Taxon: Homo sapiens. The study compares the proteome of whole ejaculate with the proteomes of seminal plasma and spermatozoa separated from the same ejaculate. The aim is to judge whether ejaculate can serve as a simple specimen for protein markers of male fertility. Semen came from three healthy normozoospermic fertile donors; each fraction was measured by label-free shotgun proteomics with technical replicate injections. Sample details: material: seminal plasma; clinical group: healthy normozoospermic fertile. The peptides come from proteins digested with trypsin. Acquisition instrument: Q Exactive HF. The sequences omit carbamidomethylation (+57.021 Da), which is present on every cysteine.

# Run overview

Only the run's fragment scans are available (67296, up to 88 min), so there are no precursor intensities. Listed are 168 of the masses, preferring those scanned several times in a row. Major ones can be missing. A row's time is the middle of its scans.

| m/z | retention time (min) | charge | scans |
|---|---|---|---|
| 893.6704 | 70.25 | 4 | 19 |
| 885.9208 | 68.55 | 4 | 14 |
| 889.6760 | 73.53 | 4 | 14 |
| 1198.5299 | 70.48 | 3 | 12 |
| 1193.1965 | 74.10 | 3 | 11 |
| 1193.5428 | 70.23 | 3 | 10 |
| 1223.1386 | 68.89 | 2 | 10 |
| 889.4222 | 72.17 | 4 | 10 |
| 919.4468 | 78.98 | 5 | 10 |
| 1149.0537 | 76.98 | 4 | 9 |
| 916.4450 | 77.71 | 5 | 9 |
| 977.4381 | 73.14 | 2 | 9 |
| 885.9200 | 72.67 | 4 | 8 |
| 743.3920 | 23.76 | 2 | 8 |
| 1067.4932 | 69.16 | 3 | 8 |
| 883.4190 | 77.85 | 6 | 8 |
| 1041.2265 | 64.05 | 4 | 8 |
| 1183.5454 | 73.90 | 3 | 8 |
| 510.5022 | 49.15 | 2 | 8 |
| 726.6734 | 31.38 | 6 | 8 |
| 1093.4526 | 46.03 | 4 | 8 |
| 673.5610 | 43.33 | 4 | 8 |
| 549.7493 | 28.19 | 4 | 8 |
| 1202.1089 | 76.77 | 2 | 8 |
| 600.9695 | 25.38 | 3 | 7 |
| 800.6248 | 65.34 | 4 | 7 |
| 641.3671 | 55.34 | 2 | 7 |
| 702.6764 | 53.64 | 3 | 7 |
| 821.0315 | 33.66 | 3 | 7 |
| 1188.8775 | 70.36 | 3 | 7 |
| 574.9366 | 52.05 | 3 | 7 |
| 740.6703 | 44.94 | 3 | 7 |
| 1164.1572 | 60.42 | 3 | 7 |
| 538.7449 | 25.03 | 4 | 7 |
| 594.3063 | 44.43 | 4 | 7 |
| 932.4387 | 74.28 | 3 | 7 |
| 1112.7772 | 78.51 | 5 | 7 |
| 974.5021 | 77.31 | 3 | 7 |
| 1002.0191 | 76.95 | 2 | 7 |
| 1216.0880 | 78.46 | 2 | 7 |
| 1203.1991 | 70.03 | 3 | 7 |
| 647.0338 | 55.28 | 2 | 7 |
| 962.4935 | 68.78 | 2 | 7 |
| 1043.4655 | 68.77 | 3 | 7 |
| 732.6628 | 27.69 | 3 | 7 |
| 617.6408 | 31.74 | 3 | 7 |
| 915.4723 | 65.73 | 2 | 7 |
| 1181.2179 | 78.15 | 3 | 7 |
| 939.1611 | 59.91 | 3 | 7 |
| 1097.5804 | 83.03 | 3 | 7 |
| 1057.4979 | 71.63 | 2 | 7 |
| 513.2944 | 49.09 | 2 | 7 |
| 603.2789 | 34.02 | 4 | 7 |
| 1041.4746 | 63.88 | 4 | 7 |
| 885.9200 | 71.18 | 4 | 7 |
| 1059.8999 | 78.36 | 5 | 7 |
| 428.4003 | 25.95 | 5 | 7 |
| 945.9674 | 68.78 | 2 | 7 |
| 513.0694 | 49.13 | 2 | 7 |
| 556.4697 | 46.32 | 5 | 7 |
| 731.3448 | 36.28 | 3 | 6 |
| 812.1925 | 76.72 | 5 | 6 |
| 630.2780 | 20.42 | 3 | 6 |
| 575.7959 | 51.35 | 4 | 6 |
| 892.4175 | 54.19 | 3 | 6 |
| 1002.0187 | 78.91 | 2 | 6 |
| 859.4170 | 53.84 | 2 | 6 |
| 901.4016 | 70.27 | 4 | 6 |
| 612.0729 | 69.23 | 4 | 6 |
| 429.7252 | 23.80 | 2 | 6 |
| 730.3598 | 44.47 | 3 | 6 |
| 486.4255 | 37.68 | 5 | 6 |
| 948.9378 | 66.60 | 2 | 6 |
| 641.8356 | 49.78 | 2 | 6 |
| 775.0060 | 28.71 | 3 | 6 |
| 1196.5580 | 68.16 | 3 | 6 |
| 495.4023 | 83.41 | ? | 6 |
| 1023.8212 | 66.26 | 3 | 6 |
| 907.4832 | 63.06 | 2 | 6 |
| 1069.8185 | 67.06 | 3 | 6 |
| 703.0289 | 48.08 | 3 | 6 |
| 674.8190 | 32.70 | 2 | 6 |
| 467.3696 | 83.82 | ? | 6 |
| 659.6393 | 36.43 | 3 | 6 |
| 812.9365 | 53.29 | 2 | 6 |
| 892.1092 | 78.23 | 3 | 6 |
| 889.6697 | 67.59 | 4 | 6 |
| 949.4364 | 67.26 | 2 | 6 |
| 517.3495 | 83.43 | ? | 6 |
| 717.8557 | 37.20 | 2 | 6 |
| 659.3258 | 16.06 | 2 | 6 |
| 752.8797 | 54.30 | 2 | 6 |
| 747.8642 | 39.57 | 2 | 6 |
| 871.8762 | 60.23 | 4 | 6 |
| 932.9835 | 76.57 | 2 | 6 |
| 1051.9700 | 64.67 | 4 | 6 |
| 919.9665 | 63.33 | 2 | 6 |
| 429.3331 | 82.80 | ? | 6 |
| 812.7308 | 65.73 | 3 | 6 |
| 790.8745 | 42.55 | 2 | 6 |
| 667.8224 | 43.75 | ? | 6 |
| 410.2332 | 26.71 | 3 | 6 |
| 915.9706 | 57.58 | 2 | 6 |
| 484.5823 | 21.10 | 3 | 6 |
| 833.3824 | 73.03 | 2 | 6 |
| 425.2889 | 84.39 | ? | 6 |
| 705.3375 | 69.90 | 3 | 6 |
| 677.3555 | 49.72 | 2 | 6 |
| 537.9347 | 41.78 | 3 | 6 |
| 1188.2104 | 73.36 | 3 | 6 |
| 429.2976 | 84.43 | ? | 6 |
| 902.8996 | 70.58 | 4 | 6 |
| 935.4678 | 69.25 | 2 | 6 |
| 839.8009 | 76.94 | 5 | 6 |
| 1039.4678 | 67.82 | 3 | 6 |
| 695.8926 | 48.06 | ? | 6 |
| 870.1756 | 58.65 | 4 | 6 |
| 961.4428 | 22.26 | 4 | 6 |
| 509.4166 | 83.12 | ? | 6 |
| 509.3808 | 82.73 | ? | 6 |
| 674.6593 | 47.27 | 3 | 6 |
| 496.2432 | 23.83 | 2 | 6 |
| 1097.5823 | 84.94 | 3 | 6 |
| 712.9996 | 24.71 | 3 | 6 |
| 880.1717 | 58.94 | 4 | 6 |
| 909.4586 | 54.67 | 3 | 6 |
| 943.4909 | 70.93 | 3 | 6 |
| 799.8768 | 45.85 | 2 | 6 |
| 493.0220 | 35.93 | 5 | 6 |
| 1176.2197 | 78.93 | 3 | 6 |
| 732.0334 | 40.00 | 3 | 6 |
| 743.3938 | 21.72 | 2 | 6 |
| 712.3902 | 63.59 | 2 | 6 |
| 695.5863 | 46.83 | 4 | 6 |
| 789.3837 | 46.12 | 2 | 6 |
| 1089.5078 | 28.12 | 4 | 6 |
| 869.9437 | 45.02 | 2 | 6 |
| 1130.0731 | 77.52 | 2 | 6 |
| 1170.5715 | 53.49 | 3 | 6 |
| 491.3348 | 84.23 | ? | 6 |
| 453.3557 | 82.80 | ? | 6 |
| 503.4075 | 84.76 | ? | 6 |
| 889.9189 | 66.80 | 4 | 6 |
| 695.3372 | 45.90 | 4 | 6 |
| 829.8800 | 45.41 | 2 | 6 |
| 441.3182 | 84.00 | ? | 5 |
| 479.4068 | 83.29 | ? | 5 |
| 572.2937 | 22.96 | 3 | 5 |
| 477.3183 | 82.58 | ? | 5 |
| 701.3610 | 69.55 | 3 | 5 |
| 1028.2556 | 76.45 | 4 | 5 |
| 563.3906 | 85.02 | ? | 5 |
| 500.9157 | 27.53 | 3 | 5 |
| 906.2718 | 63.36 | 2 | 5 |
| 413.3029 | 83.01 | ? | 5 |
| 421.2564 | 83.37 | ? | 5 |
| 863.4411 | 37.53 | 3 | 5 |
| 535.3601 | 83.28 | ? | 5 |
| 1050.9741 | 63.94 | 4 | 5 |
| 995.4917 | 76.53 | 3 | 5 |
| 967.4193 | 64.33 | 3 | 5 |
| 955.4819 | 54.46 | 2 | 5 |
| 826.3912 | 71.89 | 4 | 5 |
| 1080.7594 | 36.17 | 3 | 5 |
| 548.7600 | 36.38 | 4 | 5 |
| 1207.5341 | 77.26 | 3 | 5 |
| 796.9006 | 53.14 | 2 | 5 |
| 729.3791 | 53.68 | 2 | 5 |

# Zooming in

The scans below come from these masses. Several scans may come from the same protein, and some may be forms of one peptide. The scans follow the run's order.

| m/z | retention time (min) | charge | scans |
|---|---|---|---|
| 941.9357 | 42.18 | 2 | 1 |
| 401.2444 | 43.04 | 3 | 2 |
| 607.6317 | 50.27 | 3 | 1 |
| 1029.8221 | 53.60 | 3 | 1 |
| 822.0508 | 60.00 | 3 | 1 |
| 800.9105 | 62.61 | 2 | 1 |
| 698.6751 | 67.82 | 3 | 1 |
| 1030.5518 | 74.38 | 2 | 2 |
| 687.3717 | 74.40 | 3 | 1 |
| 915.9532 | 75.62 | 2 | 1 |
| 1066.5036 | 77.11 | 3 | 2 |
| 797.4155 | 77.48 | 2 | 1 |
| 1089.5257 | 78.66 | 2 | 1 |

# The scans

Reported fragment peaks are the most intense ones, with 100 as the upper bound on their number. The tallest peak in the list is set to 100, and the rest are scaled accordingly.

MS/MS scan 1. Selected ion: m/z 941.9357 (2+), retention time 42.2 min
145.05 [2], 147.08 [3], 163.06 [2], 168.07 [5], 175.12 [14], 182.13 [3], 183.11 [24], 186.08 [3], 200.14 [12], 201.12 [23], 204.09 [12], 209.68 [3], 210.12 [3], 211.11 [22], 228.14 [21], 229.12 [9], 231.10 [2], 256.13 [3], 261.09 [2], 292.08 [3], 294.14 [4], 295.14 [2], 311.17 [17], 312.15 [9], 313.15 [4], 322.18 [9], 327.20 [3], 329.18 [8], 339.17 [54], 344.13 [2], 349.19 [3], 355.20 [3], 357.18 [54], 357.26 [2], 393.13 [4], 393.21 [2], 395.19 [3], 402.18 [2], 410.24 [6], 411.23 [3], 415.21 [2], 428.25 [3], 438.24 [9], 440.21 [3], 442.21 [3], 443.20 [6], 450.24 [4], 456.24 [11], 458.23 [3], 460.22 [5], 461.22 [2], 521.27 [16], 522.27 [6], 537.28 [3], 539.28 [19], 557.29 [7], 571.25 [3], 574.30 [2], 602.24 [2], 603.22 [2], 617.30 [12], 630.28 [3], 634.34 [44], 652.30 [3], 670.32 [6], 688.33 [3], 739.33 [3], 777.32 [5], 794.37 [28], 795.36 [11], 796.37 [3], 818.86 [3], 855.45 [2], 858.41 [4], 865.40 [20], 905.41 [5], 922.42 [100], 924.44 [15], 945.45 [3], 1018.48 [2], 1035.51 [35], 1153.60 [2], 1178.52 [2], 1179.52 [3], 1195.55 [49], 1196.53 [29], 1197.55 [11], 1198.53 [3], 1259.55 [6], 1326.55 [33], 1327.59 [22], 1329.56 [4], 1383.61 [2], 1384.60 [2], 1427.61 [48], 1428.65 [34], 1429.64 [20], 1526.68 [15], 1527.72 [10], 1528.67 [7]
Peaks accounted for:
y1: 175.12
internal VQ-CO: 200.14
a2: 201.12
b2-H2O: 211.11
internal VQ: 228.14
b2: 229.12
internal MC: 292.08
internal PSQ-H2O: 295.14
internal PSQ: 313.15
y2: 322.18
internal VQV: 327.20
a3: 329.18
b3-H2O: 339.17
b3: 357.18
internal TMC: 393.13
internal CIGA: 402.18
a4: 428.25
b4-H2O: 438.24
y3: 450.24
b4: 456.24
internal QVTM: 460.22
y4: 537.28
b5-H2O: 539.28
b5: 557.29
y5-NH3: 617.30
y5: 634.34
b6-H2O: 670.32
b6: 688.33
y6-NH3: 777.32
y6: 794.37
y14-H2O^2: 818.86
y7: 865.40
y8-NH3: 905.41
y8: 922.42
b9: 1018.48
y9: 1035.51
y10-NH3: 1178.52
y10-NH3+i: 1179.52
y10: 1195.55
y11: 1326.55
b12-NH3: 1329.56
y12: 1427.61
y13: 1526.68
Best hit: EVQVTMCIGACPSQFR
Confidence: very strong, 99%
Other possibilities: none
Protein: Growth/differentiation factor 15 (GDF15, Q99988)

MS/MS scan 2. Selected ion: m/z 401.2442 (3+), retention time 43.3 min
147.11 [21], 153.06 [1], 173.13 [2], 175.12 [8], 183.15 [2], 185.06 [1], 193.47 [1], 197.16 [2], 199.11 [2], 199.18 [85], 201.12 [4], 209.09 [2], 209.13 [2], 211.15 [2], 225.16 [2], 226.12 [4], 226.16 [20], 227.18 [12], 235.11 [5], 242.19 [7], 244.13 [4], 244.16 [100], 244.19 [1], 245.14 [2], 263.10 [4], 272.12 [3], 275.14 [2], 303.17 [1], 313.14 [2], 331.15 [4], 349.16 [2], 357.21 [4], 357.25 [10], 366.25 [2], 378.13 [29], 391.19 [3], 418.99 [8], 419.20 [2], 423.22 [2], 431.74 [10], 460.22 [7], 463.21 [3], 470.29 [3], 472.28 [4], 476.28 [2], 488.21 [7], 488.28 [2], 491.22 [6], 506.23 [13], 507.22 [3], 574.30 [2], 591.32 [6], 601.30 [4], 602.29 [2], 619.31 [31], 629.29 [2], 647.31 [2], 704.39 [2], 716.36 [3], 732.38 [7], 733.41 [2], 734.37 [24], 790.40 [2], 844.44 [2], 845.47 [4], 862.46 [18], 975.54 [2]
Peaks accounted for:
y1: 147.11
a2: 199.18
b2: 227.18
y5^2: 303.17
y7-NH3^2: 423.22
y7^2: 431.74
y8^2: 488.28
y6: 733.41
y7-H2O: 844.44
y7: 862.46
y8: 975.54
Best hit: IILEKNDTKK
Confidence: weak, 50%
Other possibilities: none
Protein: Cancer-associated gene 1 protein (CAGE1, Q8TC20), if the peptide is right

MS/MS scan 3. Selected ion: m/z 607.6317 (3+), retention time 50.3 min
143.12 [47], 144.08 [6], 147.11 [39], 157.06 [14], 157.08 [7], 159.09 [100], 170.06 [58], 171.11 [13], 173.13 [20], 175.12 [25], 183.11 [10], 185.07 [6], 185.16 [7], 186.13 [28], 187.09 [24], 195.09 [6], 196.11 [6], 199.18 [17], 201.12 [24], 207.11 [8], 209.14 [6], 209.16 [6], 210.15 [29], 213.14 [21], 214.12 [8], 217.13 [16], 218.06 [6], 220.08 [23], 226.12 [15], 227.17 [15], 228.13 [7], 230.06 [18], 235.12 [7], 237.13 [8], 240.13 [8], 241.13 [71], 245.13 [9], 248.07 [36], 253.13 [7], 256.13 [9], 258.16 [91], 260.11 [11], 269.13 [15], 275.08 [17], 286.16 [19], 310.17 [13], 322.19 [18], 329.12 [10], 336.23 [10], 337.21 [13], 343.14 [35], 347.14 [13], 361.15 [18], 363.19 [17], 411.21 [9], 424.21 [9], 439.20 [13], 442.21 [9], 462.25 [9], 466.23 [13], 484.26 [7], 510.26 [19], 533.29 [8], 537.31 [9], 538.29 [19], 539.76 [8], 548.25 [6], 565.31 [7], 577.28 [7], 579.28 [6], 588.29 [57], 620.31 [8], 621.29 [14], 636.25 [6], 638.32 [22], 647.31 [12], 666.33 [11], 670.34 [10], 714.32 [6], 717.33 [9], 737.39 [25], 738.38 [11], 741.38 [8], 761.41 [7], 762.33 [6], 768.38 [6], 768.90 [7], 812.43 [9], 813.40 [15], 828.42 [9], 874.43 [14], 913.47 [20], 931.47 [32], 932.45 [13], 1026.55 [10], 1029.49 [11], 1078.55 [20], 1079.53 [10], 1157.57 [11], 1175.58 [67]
Peaks accounted for:
y1: 147.11
Imm-W: 159.09
a2: 258.16
b2: 286.16
internal CSL-H2O: 343.14
internal CSL: 361.15
y3: 363.19
y8^2: 466.23
y4: 510.26
y9^2: 539.76
y10-H2O^2: 579.28
y10^2: 588.29
y5-H2O: 620.31
y5-NH3: 621.29
y5: 638.32
b11-H2O^2: 647.31
internal PFGHVQ: 666.33
y6: 737.39
y13^2: 768.38
y7: 874.43
y8: 931.47
y9: 1078.55
y10-H2O: 1157.57
y10: 1175.58
Best hit: WVCSLPFGHVQFSEK
Confidence: very strong, 99%
Other possibilities: none
Protein: Ephrin-A4 (EFNA4, P52798)

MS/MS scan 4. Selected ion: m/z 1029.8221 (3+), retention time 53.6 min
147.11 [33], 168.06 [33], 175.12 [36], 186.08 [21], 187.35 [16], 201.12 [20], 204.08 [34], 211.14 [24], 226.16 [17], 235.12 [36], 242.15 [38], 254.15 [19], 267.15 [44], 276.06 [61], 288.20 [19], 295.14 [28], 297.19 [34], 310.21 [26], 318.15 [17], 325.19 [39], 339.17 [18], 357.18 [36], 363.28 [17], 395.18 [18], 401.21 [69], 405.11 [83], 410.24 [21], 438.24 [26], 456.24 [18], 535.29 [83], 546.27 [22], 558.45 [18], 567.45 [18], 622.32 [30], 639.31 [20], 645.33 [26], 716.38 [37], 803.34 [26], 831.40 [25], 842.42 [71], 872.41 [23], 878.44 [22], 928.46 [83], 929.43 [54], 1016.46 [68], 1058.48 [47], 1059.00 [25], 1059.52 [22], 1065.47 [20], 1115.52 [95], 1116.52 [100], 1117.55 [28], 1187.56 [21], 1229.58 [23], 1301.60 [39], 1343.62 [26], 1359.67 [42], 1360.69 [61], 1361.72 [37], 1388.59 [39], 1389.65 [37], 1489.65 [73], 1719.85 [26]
Peaks accounted for:
y1: 147.11
y2-NH3: 201.12
b2: 276.06
internal PLV: 310.21
internal PGY: 318.15
b3: 405.11
y4: 438.24
y5: 535.29
y6: 622.32
y8: 872.41
y9: 929.43
y10: 1016.46
y21^2: 1058.48
b11-H2O: 1187.56
Best hit: CDEPLVSGLPHVAFSSSSSISGSYSPGYAK as its M+1 isotope
Confidence: strong, 90%
Other possibilities: none
Protein: Contactin-associated protein-like 2 (CNTNAP2, Q9UHC6)

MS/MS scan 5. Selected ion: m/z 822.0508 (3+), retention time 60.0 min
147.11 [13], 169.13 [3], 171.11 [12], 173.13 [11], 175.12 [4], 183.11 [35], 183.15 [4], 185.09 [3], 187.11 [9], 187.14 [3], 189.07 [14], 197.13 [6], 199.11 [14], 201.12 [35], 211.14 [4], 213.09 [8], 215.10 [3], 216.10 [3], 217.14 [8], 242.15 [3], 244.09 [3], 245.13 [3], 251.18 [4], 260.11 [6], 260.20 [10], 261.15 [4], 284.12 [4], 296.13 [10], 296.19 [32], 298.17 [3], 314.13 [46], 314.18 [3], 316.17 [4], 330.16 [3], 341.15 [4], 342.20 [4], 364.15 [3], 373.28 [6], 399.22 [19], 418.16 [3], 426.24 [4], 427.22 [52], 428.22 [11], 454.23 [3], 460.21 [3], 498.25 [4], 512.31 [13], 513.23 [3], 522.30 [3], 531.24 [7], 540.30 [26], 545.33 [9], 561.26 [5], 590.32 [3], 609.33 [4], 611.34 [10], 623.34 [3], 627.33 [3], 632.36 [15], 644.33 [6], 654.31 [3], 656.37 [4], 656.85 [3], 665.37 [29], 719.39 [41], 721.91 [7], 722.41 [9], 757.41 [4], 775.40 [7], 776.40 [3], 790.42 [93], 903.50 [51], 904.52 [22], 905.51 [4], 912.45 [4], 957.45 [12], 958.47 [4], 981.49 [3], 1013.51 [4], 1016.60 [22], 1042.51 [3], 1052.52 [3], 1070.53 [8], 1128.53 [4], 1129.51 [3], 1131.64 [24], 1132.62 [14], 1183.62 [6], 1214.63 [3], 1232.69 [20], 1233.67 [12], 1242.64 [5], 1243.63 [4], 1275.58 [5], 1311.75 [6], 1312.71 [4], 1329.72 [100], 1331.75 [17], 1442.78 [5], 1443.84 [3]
Peaks accounted for:
y1: 147.11
b2: 189.07
b3: 260.11
y2: 261.15
y9-H2O^2: 498.25
y5: 561.26
y7: 775.40
y8: 912.45
y9: 1013.51
y10: 1128.53
y11: 1275.58
Best hit: MGAPDAGLAEYLFDTHTLGNENK
Confidence: strong, 90%
Other possibilities: none
Protein: Ferritin, mitochondrial (FTMT, Q8N4E7)
Looks chimeric with: VTIPTDLIASSGDIIK, charge 2, m/z 821.97; its peaks: b2 201.12, y2 260.20, y3 373.28, b5 512.31, y5 545.33, y7 719.39, y10 1016.60, y11 1131.64, y13 1329.72

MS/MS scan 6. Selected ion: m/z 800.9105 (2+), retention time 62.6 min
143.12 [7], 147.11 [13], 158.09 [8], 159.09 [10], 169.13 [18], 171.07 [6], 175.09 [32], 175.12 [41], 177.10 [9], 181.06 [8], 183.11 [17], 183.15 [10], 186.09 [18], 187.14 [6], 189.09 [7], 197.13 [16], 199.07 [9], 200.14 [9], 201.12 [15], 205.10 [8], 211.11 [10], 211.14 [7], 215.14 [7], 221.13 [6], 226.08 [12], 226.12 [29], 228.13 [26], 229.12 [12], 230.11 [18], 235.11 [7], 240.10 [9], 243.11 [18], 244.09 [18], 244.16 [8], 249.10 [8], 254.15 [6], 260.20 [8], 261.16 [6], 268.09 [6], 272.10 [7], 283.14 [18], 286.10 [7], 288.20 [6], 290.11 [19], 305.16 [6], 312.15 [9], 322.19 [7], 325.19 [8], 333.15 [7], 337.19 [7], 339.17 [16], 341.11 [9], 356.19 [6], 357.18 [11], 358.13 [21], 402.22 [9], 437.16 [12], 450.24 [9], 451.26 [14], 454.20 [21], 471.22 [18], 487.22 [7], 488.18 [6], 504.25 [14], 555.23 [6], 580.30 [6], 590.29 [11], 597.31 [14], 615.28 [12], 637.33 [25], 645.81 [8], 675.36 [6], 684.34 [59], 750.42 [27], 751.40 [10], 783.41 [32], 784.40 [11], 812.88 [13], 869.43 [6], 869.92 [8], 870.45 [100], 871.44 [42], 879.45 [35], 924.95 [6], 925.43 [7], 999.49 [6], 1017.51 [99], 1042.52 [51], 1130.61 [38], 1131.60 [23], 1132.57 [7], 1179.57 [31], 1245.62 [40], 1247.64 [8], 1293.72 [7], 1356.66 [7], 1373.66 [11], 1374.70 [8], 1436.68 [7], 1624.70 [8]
Peaks accounted for:
y1-NH3: 158.09
y1: 175.12
a2: 200.14
b2-NH3: 211.11
b2: 228.13
y2-NH3: 305.16
y2: 322.19
b3-NH3: 339.17
b3: 356.19
internal QDL: 357.18
internal NQD: 358.13
y3: 450.24
b4-NH3: 454.20
b4: 471.22
y4: 597.31
y5: 684.34
y6: 783.41
y7: 870.45
y8-H2O: 999.49
y8: 1017.51
y9: 1130.61
y10: 1245.62
y11-NH3: 1356.66
y11: 1373.66
Best hit: LNQDLFSVSFQFR
Confidence: very strong, 99%
Other possibilities: none
Protein: Contactin-associated protein-like 2 (CNTNAP2, Q9UHC6)
Looks chimeric with: ESSWPQGFGQLTQLGM(ox)EQHYELGEYIR, charge 4, m/z 800.62; its peaks: y2 288.20, y3 451.26, y5 637.33, y6 750.42, y7 879.45, y8 1042.52, y9 1179.57, y11 1436.68

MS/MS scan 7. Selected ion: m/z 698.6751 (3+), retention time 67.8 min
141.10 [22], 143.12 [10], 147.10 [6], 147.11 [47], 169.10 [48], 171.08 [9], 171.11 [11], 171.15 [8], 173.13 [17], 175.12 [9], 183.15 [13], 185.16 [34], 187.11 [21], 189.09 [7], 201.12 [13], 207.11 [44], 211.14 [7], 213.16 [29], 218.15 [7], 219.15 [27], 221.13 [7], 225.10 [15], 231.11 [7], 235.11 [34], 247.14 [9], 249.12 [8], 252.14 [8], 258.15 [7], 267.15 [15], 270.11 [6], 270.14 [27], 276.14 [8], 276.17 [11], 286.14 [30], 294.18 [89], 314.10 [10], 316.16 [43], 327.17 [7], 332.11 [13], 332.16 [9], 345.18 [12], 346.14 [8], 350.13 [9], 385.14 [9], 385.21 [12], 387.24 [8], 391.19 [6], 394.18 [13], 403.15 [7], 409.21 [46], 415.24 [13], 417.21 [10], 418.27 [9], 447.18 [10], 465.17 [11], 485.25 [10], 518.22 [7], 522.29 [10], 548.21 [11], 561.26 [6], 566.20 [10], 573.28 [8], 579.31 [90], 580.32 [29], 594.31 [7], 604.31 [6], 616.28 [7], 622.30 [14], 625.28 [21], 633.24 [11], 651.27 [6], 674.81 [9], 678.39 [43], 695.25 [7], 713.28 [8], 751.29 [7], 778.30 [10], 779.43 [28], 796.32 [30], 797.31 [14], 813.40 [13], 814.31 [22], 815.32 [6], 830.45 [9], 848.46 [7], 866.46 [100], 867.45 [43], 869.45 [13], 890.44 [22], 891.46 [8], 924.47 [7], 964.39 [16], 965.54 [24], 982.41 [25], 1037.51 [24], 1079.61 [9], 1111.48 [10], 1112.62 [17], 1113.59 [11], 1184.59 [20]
Peaks accounted for:
internal PA-CO: 141.10
internal GI-CO: 143.12
y1: 147.11
internal PA: 169.10
internal ST-H2O: 171.08
internal GI: 171.11
internal TV-CO: 173.13
internal VS: 187.11
internal ST: 189.09
internal TV: 201.12
a2: 207.11
internal FV-CO: 219.15
b2: 235.11
internal FV: 247.14
internal TPA-H2O: 252.14
internal TVG: 258.15
internal TPA: 270.14
y2-H2O: 276.17
internal GID: 286.14
y2: 294.18
internal PAF: 316.16
internal STVG: 345.18
b3: 350.13
internal VGID: 385.21
y3-H2O: 391.19
internal ADDT: 403.15
y3: 409.21
internal PAFV: 415.24
internal FTPA: 417.21
b4: 465.17
y4: 522.29
b5-H2O: 548.21
b5: 566.20
y5: 579.31
y6: 678.39
b6: 713.28
y7: 779.43
b7-H2O: 796.32
y8-H2O: 848.46
y8: 866.46
b9-H2O: 964.39
y9: 965.54
b9: 982.41
b10-H2O: 1111.48
y10: 1112.62
Best hit: YADDTFTPAFVSTVGIDFK
Confidence: very strong, 99%
Other possibilities: none
Protein: Ras-related protein Rab-3B (RAB3B, P20337)

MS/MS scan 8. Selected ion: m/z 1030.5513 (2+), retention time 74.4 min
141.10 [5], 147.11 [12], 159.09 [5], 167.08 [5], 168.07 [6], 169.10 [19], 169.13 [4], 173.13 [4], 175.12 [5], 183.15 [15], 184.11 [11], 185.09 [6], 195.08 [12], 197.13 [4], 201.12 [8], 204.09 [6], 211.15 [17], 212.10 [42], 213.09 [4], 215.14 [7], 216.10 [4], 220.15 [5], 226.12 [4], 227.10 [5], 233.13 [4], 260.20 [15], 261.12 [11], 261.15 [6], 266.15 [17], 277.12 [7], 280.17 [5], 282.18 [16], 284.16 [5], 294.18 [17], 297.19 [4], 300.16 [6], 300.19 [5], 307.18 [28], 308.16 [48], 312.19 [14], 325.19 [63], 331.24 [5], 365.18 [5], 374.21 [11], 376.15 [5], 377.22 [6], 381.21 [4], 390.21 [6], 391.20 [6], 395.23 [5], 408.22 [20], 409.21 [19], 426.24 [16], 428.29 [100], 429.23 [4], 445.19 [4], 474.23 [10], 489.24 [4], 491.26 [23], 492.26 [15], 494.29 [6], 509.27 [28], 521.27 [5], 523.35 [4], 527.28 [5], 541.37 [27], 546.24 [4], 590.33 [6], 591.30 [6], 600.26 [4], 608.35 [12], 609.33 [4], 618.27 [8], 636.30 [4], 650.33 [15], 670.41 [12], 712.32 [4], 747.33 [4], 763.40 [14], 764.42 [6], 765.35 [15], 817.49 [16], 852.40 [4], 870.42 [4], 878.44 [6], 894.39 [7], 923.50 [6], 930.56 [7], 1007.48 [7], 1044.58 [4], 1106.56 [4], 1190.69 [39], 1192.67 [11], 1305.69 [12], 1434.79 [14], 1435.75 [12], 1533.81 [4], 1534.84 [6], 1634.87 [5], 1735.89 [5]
Peaks accounted for:
internal PA-CO: 141.10
y1: 147.11
internal PA: 169.10
internal TV-CO: 173.13
internal PL-CO: 183.15
a2: 184.11
internal DP-CO: 185.09
b2-NH3: 195.08
internal LT-H2O: 197.13
internal TV: 201.12
internal PL: 211.15
b2: 212.10
internal DP: 213.09
internal LT: 215.14
internal PY-CO: 233.13
y2: 260.20
internal PY: 261.12
internal LPA: 282.18
internal PLT-H2O: 294.18
a3: 297.19
b3-H2O: 307.18
b3-NH3: 308.16
internal PLT: 312.19
b3: 325.19
y3: 331.24
internal DPY: 376.15
b4-H2O: 408.22
b4-NH3: 409.21
b4: 426.24
y4: 428.29
internal TVED: 445.19
internal DPYL: 489.24
b5-H2O: 509.27
internal PYLF: 521.27
b5: 527.28
y5: 541.37
b6-H2O: 608.35
b6-NH3: 609.33
y6: 670.41
internal PYLFEL: 763.40
y7: 817.49
b8-H2O: 852.40
b8: 870.42
y8: 930.56
y10: 1190.69
y11: 1305.69
y13: 1533.81
y14: 1634.87
y15: 1735.89
Best hit: NPLTTVEDPYLFELPALK
Confidence: very strong, 99%
Other possibilities: none
Protein: Leucine-rich repeat-containing protein 37B (LRRC37B, Q96QE4)

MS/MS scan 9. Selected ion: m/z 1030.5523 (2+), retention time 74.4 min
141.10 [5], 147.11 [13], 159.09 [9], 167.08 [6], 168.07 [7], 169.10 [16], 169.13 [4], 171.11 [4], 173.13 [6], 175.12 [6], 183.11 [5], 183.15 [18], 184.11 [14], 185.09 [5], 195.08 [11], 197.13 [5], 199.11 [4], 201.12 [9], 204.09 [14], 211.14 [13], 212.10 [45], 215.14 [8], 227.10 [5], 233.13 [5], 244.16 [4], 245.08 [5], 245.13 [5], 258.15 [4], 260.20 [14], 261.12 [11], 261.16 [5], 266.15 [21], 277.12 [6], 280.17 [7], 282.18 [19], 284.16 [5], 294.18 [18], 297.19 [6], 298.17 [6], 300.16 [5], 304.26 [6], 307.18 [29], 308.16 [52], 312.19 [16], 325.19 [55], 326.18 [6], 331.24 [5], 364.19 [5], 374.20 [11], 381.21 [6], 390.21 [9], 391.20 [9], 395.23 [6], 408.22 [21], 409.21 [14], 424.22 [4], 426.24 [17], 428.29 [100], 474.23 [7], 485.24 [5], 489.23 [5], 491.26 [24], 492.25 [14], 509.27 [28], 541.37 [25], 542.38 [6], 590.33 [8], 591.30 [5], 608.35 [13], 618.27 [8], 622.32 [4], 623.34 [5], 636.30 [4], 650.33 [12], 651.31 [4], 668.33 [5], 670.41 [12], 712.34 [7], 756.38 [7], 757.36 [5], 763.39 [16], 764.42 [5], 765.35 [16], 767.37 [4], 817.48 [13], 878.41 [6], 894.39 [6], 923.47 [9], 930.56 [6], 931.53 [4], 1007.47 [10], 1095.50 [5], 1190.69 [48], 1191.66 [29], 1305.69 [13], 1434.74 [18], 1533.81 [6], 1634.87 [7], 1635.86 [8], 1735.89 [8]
Same precursor as scan 8 and at about the same time. Recurring here: scan 8's y6, y7, y8, y10, y11, y13, y14 and y15.
Peaks accounted for:
internal PA-CO: 141.10
y1: 147.11
internal PA: 169.10
internal TV-H2O: 183.11
internal PL-CO: 183.15
a2: 184.11
b2-NH3: 195.08
internal LT-H2O: 197.13
internal TV: 201.12
internal PL: 211.14
b2: 212.10
internal LT: 215.14
internal PY-CO: 233.13
internal ED: 245.08
y2: 260.20
internal PY: 261.12
internal LF: 261.16
internal FE: 277.12
internal LPA: 282.18
internal PLT-H2O: 294.18
a3: 297.19
b3-H2O: 307.18
b3-NH3: 308.16
internal PLT: 312.19
b3: 325.19
y3: 331.24
b4-H2O: 408.22
b4-NH3: 409.21
internal YLF: 424.22
b4: 426.24
y4: 428.29
internal DPYL: 489.23
b5-H2O: 509.27
y5: 541.37
b6-H2O: 608.35
y6: 670.41
y7: 817.48
y8: 930.56
y10: 1190.69
y11: 1305.69
y12: 1434.74
y13: 1533.81
y14: 1634.87
y14+i: 1635.86
y15: 1735.89
Best hit: NPLTTVEDPYLFELPALK
Confidence: very strong, 99%
Other possibilities: none
Protein: Leucine-rich repeat-containing protein 37B (LRRC37B, Q96QE4)

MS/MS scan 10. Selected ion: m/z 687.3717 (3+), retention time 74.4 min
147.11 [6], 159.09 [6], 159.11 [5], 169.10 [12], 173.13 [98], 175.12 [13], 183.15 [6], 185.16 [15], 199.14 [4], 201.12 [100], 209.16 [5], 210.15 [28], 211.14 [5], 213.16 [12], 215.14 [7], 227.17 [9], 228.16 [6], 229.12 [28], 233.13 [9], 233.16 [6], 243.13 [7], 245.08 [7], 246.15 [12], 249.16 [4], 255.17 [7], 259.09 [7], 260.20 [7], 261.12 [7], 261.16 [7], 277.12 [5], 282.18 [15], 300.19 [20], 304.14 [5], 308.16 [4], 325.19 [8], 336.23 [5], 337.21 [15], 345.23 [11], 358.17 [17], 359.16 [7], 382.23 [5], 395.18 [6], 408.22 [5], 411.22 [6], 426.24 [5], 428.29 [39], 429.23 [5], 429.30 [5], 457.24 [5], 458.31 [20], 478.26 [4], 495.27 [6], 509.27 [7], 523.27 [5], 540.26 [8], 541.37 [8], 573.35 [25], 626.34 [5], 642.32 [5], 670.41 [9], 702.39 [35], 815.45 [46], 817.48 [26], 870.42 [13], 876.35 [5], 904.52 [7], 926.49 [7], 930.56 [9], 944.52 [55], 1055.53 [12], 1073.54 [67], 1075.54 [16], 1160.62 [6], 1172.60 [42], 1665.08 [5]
Same neutral mass as scan 9, at another charge and at about the same time. Shared peaks include scan 9's b4, y1, y2, y4, y5, y6, y7 and y8.
Peaks accounted for:
y1: 147.11
y2: 260.20
b3: 325.19
b4-H2O: 408.22
b4: 426.24
y4: 428.29
b5-H2O: 509.27
y5: 541.37
y6: 670.41
y7: 817.48
b8: 870.42
y8: 930.56
Best hit: NPLTTVEDPYLFELPALK
Confidence: strong, 90%
Other possibilities: none
Protein: Leucine-rich repeat-containing protein 37B (LRRC37B, Q96QE4)

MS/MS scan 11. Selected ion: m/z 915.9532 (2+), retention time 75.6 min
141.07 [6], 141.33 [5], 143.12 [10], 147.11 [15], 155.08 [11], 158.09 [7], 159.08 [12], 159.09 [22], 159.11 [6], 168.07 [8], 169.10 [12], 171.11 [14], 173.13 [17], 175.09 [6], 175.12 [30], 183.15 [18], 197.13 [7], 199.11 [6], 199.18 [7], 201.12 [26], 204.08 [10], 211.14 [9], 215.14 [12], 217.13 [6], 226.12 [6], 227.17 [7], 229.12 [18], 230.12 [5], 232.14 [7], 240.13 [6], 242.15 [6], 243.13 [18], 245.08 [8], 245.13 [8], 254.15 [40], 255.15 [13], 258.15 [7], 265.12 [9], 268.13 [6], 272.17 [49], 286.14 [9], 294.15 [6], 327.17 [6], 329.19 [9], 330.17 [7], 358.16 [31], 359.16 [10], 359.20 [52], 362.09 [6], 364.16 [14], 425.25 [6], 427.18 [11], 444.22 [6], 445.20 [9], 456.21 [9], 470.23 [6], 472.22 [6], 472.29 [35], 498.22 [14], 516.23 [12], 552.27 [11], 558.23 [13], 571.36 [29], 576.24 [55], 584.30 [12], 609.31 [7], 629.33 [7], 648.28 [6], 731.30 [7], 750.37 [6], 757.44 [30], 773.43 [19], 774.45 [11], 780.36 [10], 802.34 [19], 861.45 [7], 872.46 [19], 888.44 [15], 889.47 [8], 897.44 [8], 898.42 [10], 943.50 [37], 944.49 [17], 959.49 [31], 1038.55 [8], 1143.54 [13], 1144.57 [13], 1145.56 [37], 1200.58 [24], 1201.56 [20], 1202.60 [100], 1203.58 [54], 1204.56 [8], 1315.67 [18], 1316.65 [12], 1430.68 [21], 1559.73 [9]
Peaks accounted for:
b2-H2O: 141.07
y1-NH3: 158.09
b2: 159.08
Imm-W: 159.09
y1: 175.12
b3-H2O: 254.15
y2-NH3: 255.15
y2: 272.17
internal DLG: 286.14
y3: 359.20
internal LGW(ox)A: 444.22
y4: 472.29
b5-H2O: 498.22
b5: 516.23
y5: 571.36
y6: 757.44
y7: 872.46
y8: 943.50
y9: 1145.56
y10: 1202.60
y11: 1315.67
y12: 1430.68
b14: 1559.73
Best hit: ASLEDLGW(ox)ADWVLSPR
Confidence: moderate, 70%
Other possibilities: none
Protein: Growth/differentiation factor 15 (GDF15, Q99988), if the peptide is right

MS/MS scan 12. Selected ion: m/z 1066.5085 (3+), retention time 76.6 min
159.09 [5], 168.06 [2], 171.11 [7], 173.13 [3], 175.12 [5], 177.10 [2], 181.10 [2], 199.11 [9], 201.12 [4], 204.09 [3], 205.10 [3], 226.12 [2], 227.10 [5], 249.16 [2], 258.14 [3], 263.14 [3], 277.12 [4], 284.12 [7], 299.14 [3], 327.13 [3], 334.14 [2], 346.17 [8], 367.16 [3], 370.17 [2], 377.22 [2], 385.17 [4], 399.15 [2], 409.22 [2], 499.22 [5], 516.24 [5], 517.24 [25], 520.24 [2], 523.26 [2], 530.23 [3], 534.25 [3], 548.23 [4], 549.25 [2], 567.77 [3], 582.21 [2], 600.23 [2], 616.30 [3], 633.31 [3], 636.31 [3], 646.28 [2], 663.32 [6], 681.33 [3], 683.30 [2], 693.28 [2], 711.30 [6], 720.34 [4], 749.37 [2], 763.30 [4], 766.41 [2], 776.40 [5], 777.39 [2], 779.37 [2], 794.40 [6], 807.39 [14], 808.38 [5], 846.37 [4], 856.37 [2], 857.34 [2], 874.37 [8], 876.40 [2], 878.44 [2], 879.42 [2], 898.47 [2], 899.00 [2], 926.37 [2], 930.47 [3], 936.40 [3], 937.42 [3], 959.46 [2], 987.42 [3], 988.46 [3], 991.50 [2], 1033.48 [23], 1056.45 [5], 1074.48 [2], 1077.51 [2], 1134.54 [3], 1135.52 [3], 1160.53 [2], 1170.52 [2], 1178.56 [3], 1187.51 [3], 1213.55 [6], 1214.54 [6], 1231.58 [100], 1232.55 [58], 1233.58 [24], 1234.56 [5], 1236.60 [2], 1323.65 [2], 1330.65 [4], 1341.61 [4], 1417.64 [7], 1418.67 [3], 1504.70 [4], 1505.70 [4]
Peaks accounted for:
internal LG: 171.11
a2: 173.13
y1: 175.12
internal GF-CO: 177.10
internal PT-H2O: 181.10
internal PT: 199.11
b2: 201.12
internal GF: 205.10
internal PE: 227.10
b3: 258.14
internal FE: 277.12
internal PGE: 284.12
internal YY-CO: 299.14
internal YY: 327.13
internal GFE: 334.14
b5-H2O: 516.24
y9^2: 517.24
b5: 534.25
internal PGETY: 548.23
y10^2: 567.77
y11^2: 616.30
y5: 633.31
b6-H2O: 663.32
b6: 681.33
internal PGETYY: 711.30
y6: 720.34
a7: 766.41
b7-H2O: 776.40
b7: 794.40
y7: 807.39
b9-H2O: 930.47
y8: 936.40
y9: 1033.48
b10: 1077.51
y10: 1134.54
b11: 1178.56
y11-H2O: 1213.55
y11-NH3: 1214.54
y11: 1231.58
b12-H2O: 1323.65
y12: 1330.65
b13: 1504.70
b13+i: 1505.70
Best hit: SLGFEFLPGETYYYISVPTPESSGQCLR
Confidence: very strong, 99%
Other possibilities: none
Protein: Ephrin-A4 (EFNA4, P52798)

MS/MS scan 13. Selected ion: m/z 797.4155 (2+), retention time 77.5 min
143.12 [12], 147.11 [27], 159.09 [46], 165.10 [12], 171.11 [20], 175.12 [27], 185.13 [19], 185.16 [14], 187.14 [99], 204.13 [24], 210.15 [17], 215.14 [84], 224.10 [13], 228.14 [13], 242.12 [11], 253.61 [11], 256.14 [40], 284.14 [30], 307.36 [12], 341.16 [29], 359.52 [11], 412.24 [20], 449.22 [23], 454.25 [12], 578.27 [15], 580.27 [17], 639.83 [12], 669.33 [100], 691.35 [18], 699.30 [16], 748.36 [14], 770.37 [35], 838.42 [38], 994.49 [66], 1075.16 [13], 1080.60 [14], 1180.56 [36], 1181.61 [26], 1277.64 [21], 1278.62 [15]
Peaks accounted for:
y1: 147.11
Imm-W: 159.09
a2: 187.14
y2: 204.13
b2: 215.14
internal PW-CO: 256.14
internal PW: 284.14
internal PWG: 341.16
y4: 449.22
y5: 578.27
y6: 691.35
y7: 838.42
y9: 994.49
y10: 1180.56
y11: 1277.64
Best hit: TLTPWGVFLENMGK as its M+1 isotope
Confidence: very strong, 99%
Other possibilities: none
Protein: Contactin-associated protein-like 2 (CNTNAP2, Q9UHC6)

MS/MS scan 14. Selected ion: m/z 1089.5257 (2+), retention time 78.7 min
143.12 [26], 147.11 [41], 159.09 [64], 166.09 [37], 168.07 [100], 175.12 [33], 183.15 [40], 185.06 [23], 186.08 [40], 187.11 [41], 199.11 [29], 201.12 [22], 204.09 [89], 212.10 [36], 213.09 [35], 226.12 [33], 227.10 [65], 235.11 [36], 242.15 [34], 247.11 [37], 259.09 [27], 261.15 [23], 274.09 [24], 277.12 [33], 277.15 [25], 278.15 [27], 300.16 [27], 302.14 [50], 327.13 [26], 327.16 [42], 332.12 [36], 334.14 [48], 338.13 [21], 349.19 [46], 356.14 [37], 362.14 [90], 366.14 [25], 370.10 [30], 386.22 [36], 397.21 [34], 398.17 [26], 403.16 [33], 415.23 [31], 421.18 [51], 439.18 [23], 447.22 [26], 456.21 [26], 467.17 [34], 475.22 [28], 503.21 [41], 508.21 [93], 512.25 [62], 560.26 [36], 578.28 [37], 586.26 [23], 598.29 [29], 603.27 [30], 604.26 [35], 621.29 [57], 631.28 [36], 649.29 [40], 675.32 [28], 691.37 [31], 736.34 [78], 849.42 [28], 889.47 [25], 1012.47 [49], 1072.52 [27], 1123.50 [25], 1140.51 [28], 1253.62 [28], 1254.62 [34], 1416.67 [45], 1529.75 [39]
Peaks accounted for:
y1: 147.11
b2-H2O: 185.06
y2: 261.15
b3-H2O: 332.12
y3: 421.18
internal FEGL: 447.22
y4: 508.21
y5: 621.29
b6-H2O: 631.28
y6: 736.34
y7: 849.42
y8: 1012.47
y9-NH3: 1123.50
y9: 1140.51
y10: 1253.62
y10+i: 1254.62
y11: 1416.67
y12: 1529.75
Best hit: DSFEGLLYLQYLDLSCNK
Confidence: very strong, 99%
Other possibilities: none
Protein: Leucine-rich repeat-containing protein 37B (LRRC37B, Q96QE4)

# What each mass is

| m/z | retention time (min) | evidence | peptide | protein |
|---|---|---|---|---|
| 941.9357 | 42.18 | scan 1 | EVQVTMCIGACPSQFR | GDF15 |
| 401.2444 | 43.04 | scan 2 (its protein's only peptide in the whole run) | IILEKNDTKK (uncertain) | CAGE1, if the peptide is right (rests on one peptide) |
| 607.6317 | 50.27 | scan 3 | WVCSLPFGHVQFSEK | EFNA4 |
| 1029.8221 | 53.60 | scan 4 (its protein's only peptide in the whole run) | CDEPLVSGLPHVAFSSSSSISGSYSPGYAK as its M+1 isotope | CNTNAP2 (rests on one peptide) |
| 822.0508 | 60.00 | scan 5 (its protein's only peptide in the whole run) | MGAPDAGLAEYLFDTHTLGNENK | FTMT (rests on one peptide) |
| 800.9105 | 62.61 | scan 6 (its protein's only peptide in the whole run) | LNQDLFSVSFQFR | CNTNAP2 (rests on one peptide) |
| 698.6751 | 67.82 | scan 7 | YADDTFTPAFVSTVGIDFK | RAB3B |
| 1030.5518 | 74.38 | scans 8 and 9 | NPLTTVEDPYLFELPALK | LRRC37B |
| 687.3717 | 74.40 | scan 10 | NPLTTVEDPYLFELPALK | LRRC37B |
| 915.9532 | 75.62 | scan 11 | ASLEDLGW(ox)ADWVLSPR (uncertain) | GDF15, if the peptide is right |
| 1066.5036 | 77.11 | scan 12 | SLGFEFLPGETYYYISVPTPESSGQCLR | EFNA4 |
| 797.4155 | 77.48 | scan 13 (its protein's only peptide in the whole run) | TLTPWGVFLENMGK as its M+1 isotope | CNTNAP2 (rests on one peptide) |
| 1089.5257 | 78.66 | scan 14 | DSFEGLLYLQYLDLSCNK | LRRC37B |

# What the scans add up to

- Scans 3 and 12: 2 peptides of Ephrin-A4 (EFNA4, P52798). These scans cover residues 97-111 and 119-146 of its 201 residues.
- Scans 4, 6 and 13: 3 peptides of Contactin-associated protein-like 2 (CNTNAP2, Q9UHC6). These scans cover residues 35-64, 390-402 and 829-842 of its 1331 residues.
- Scans 8, 9, 10 and 14: 2 peptides of Leucine-rich repeat-containing protein 37B (LRRC37B, Q96QE4). These scans cover residues 597-614 and 664-681 of its 947 residues.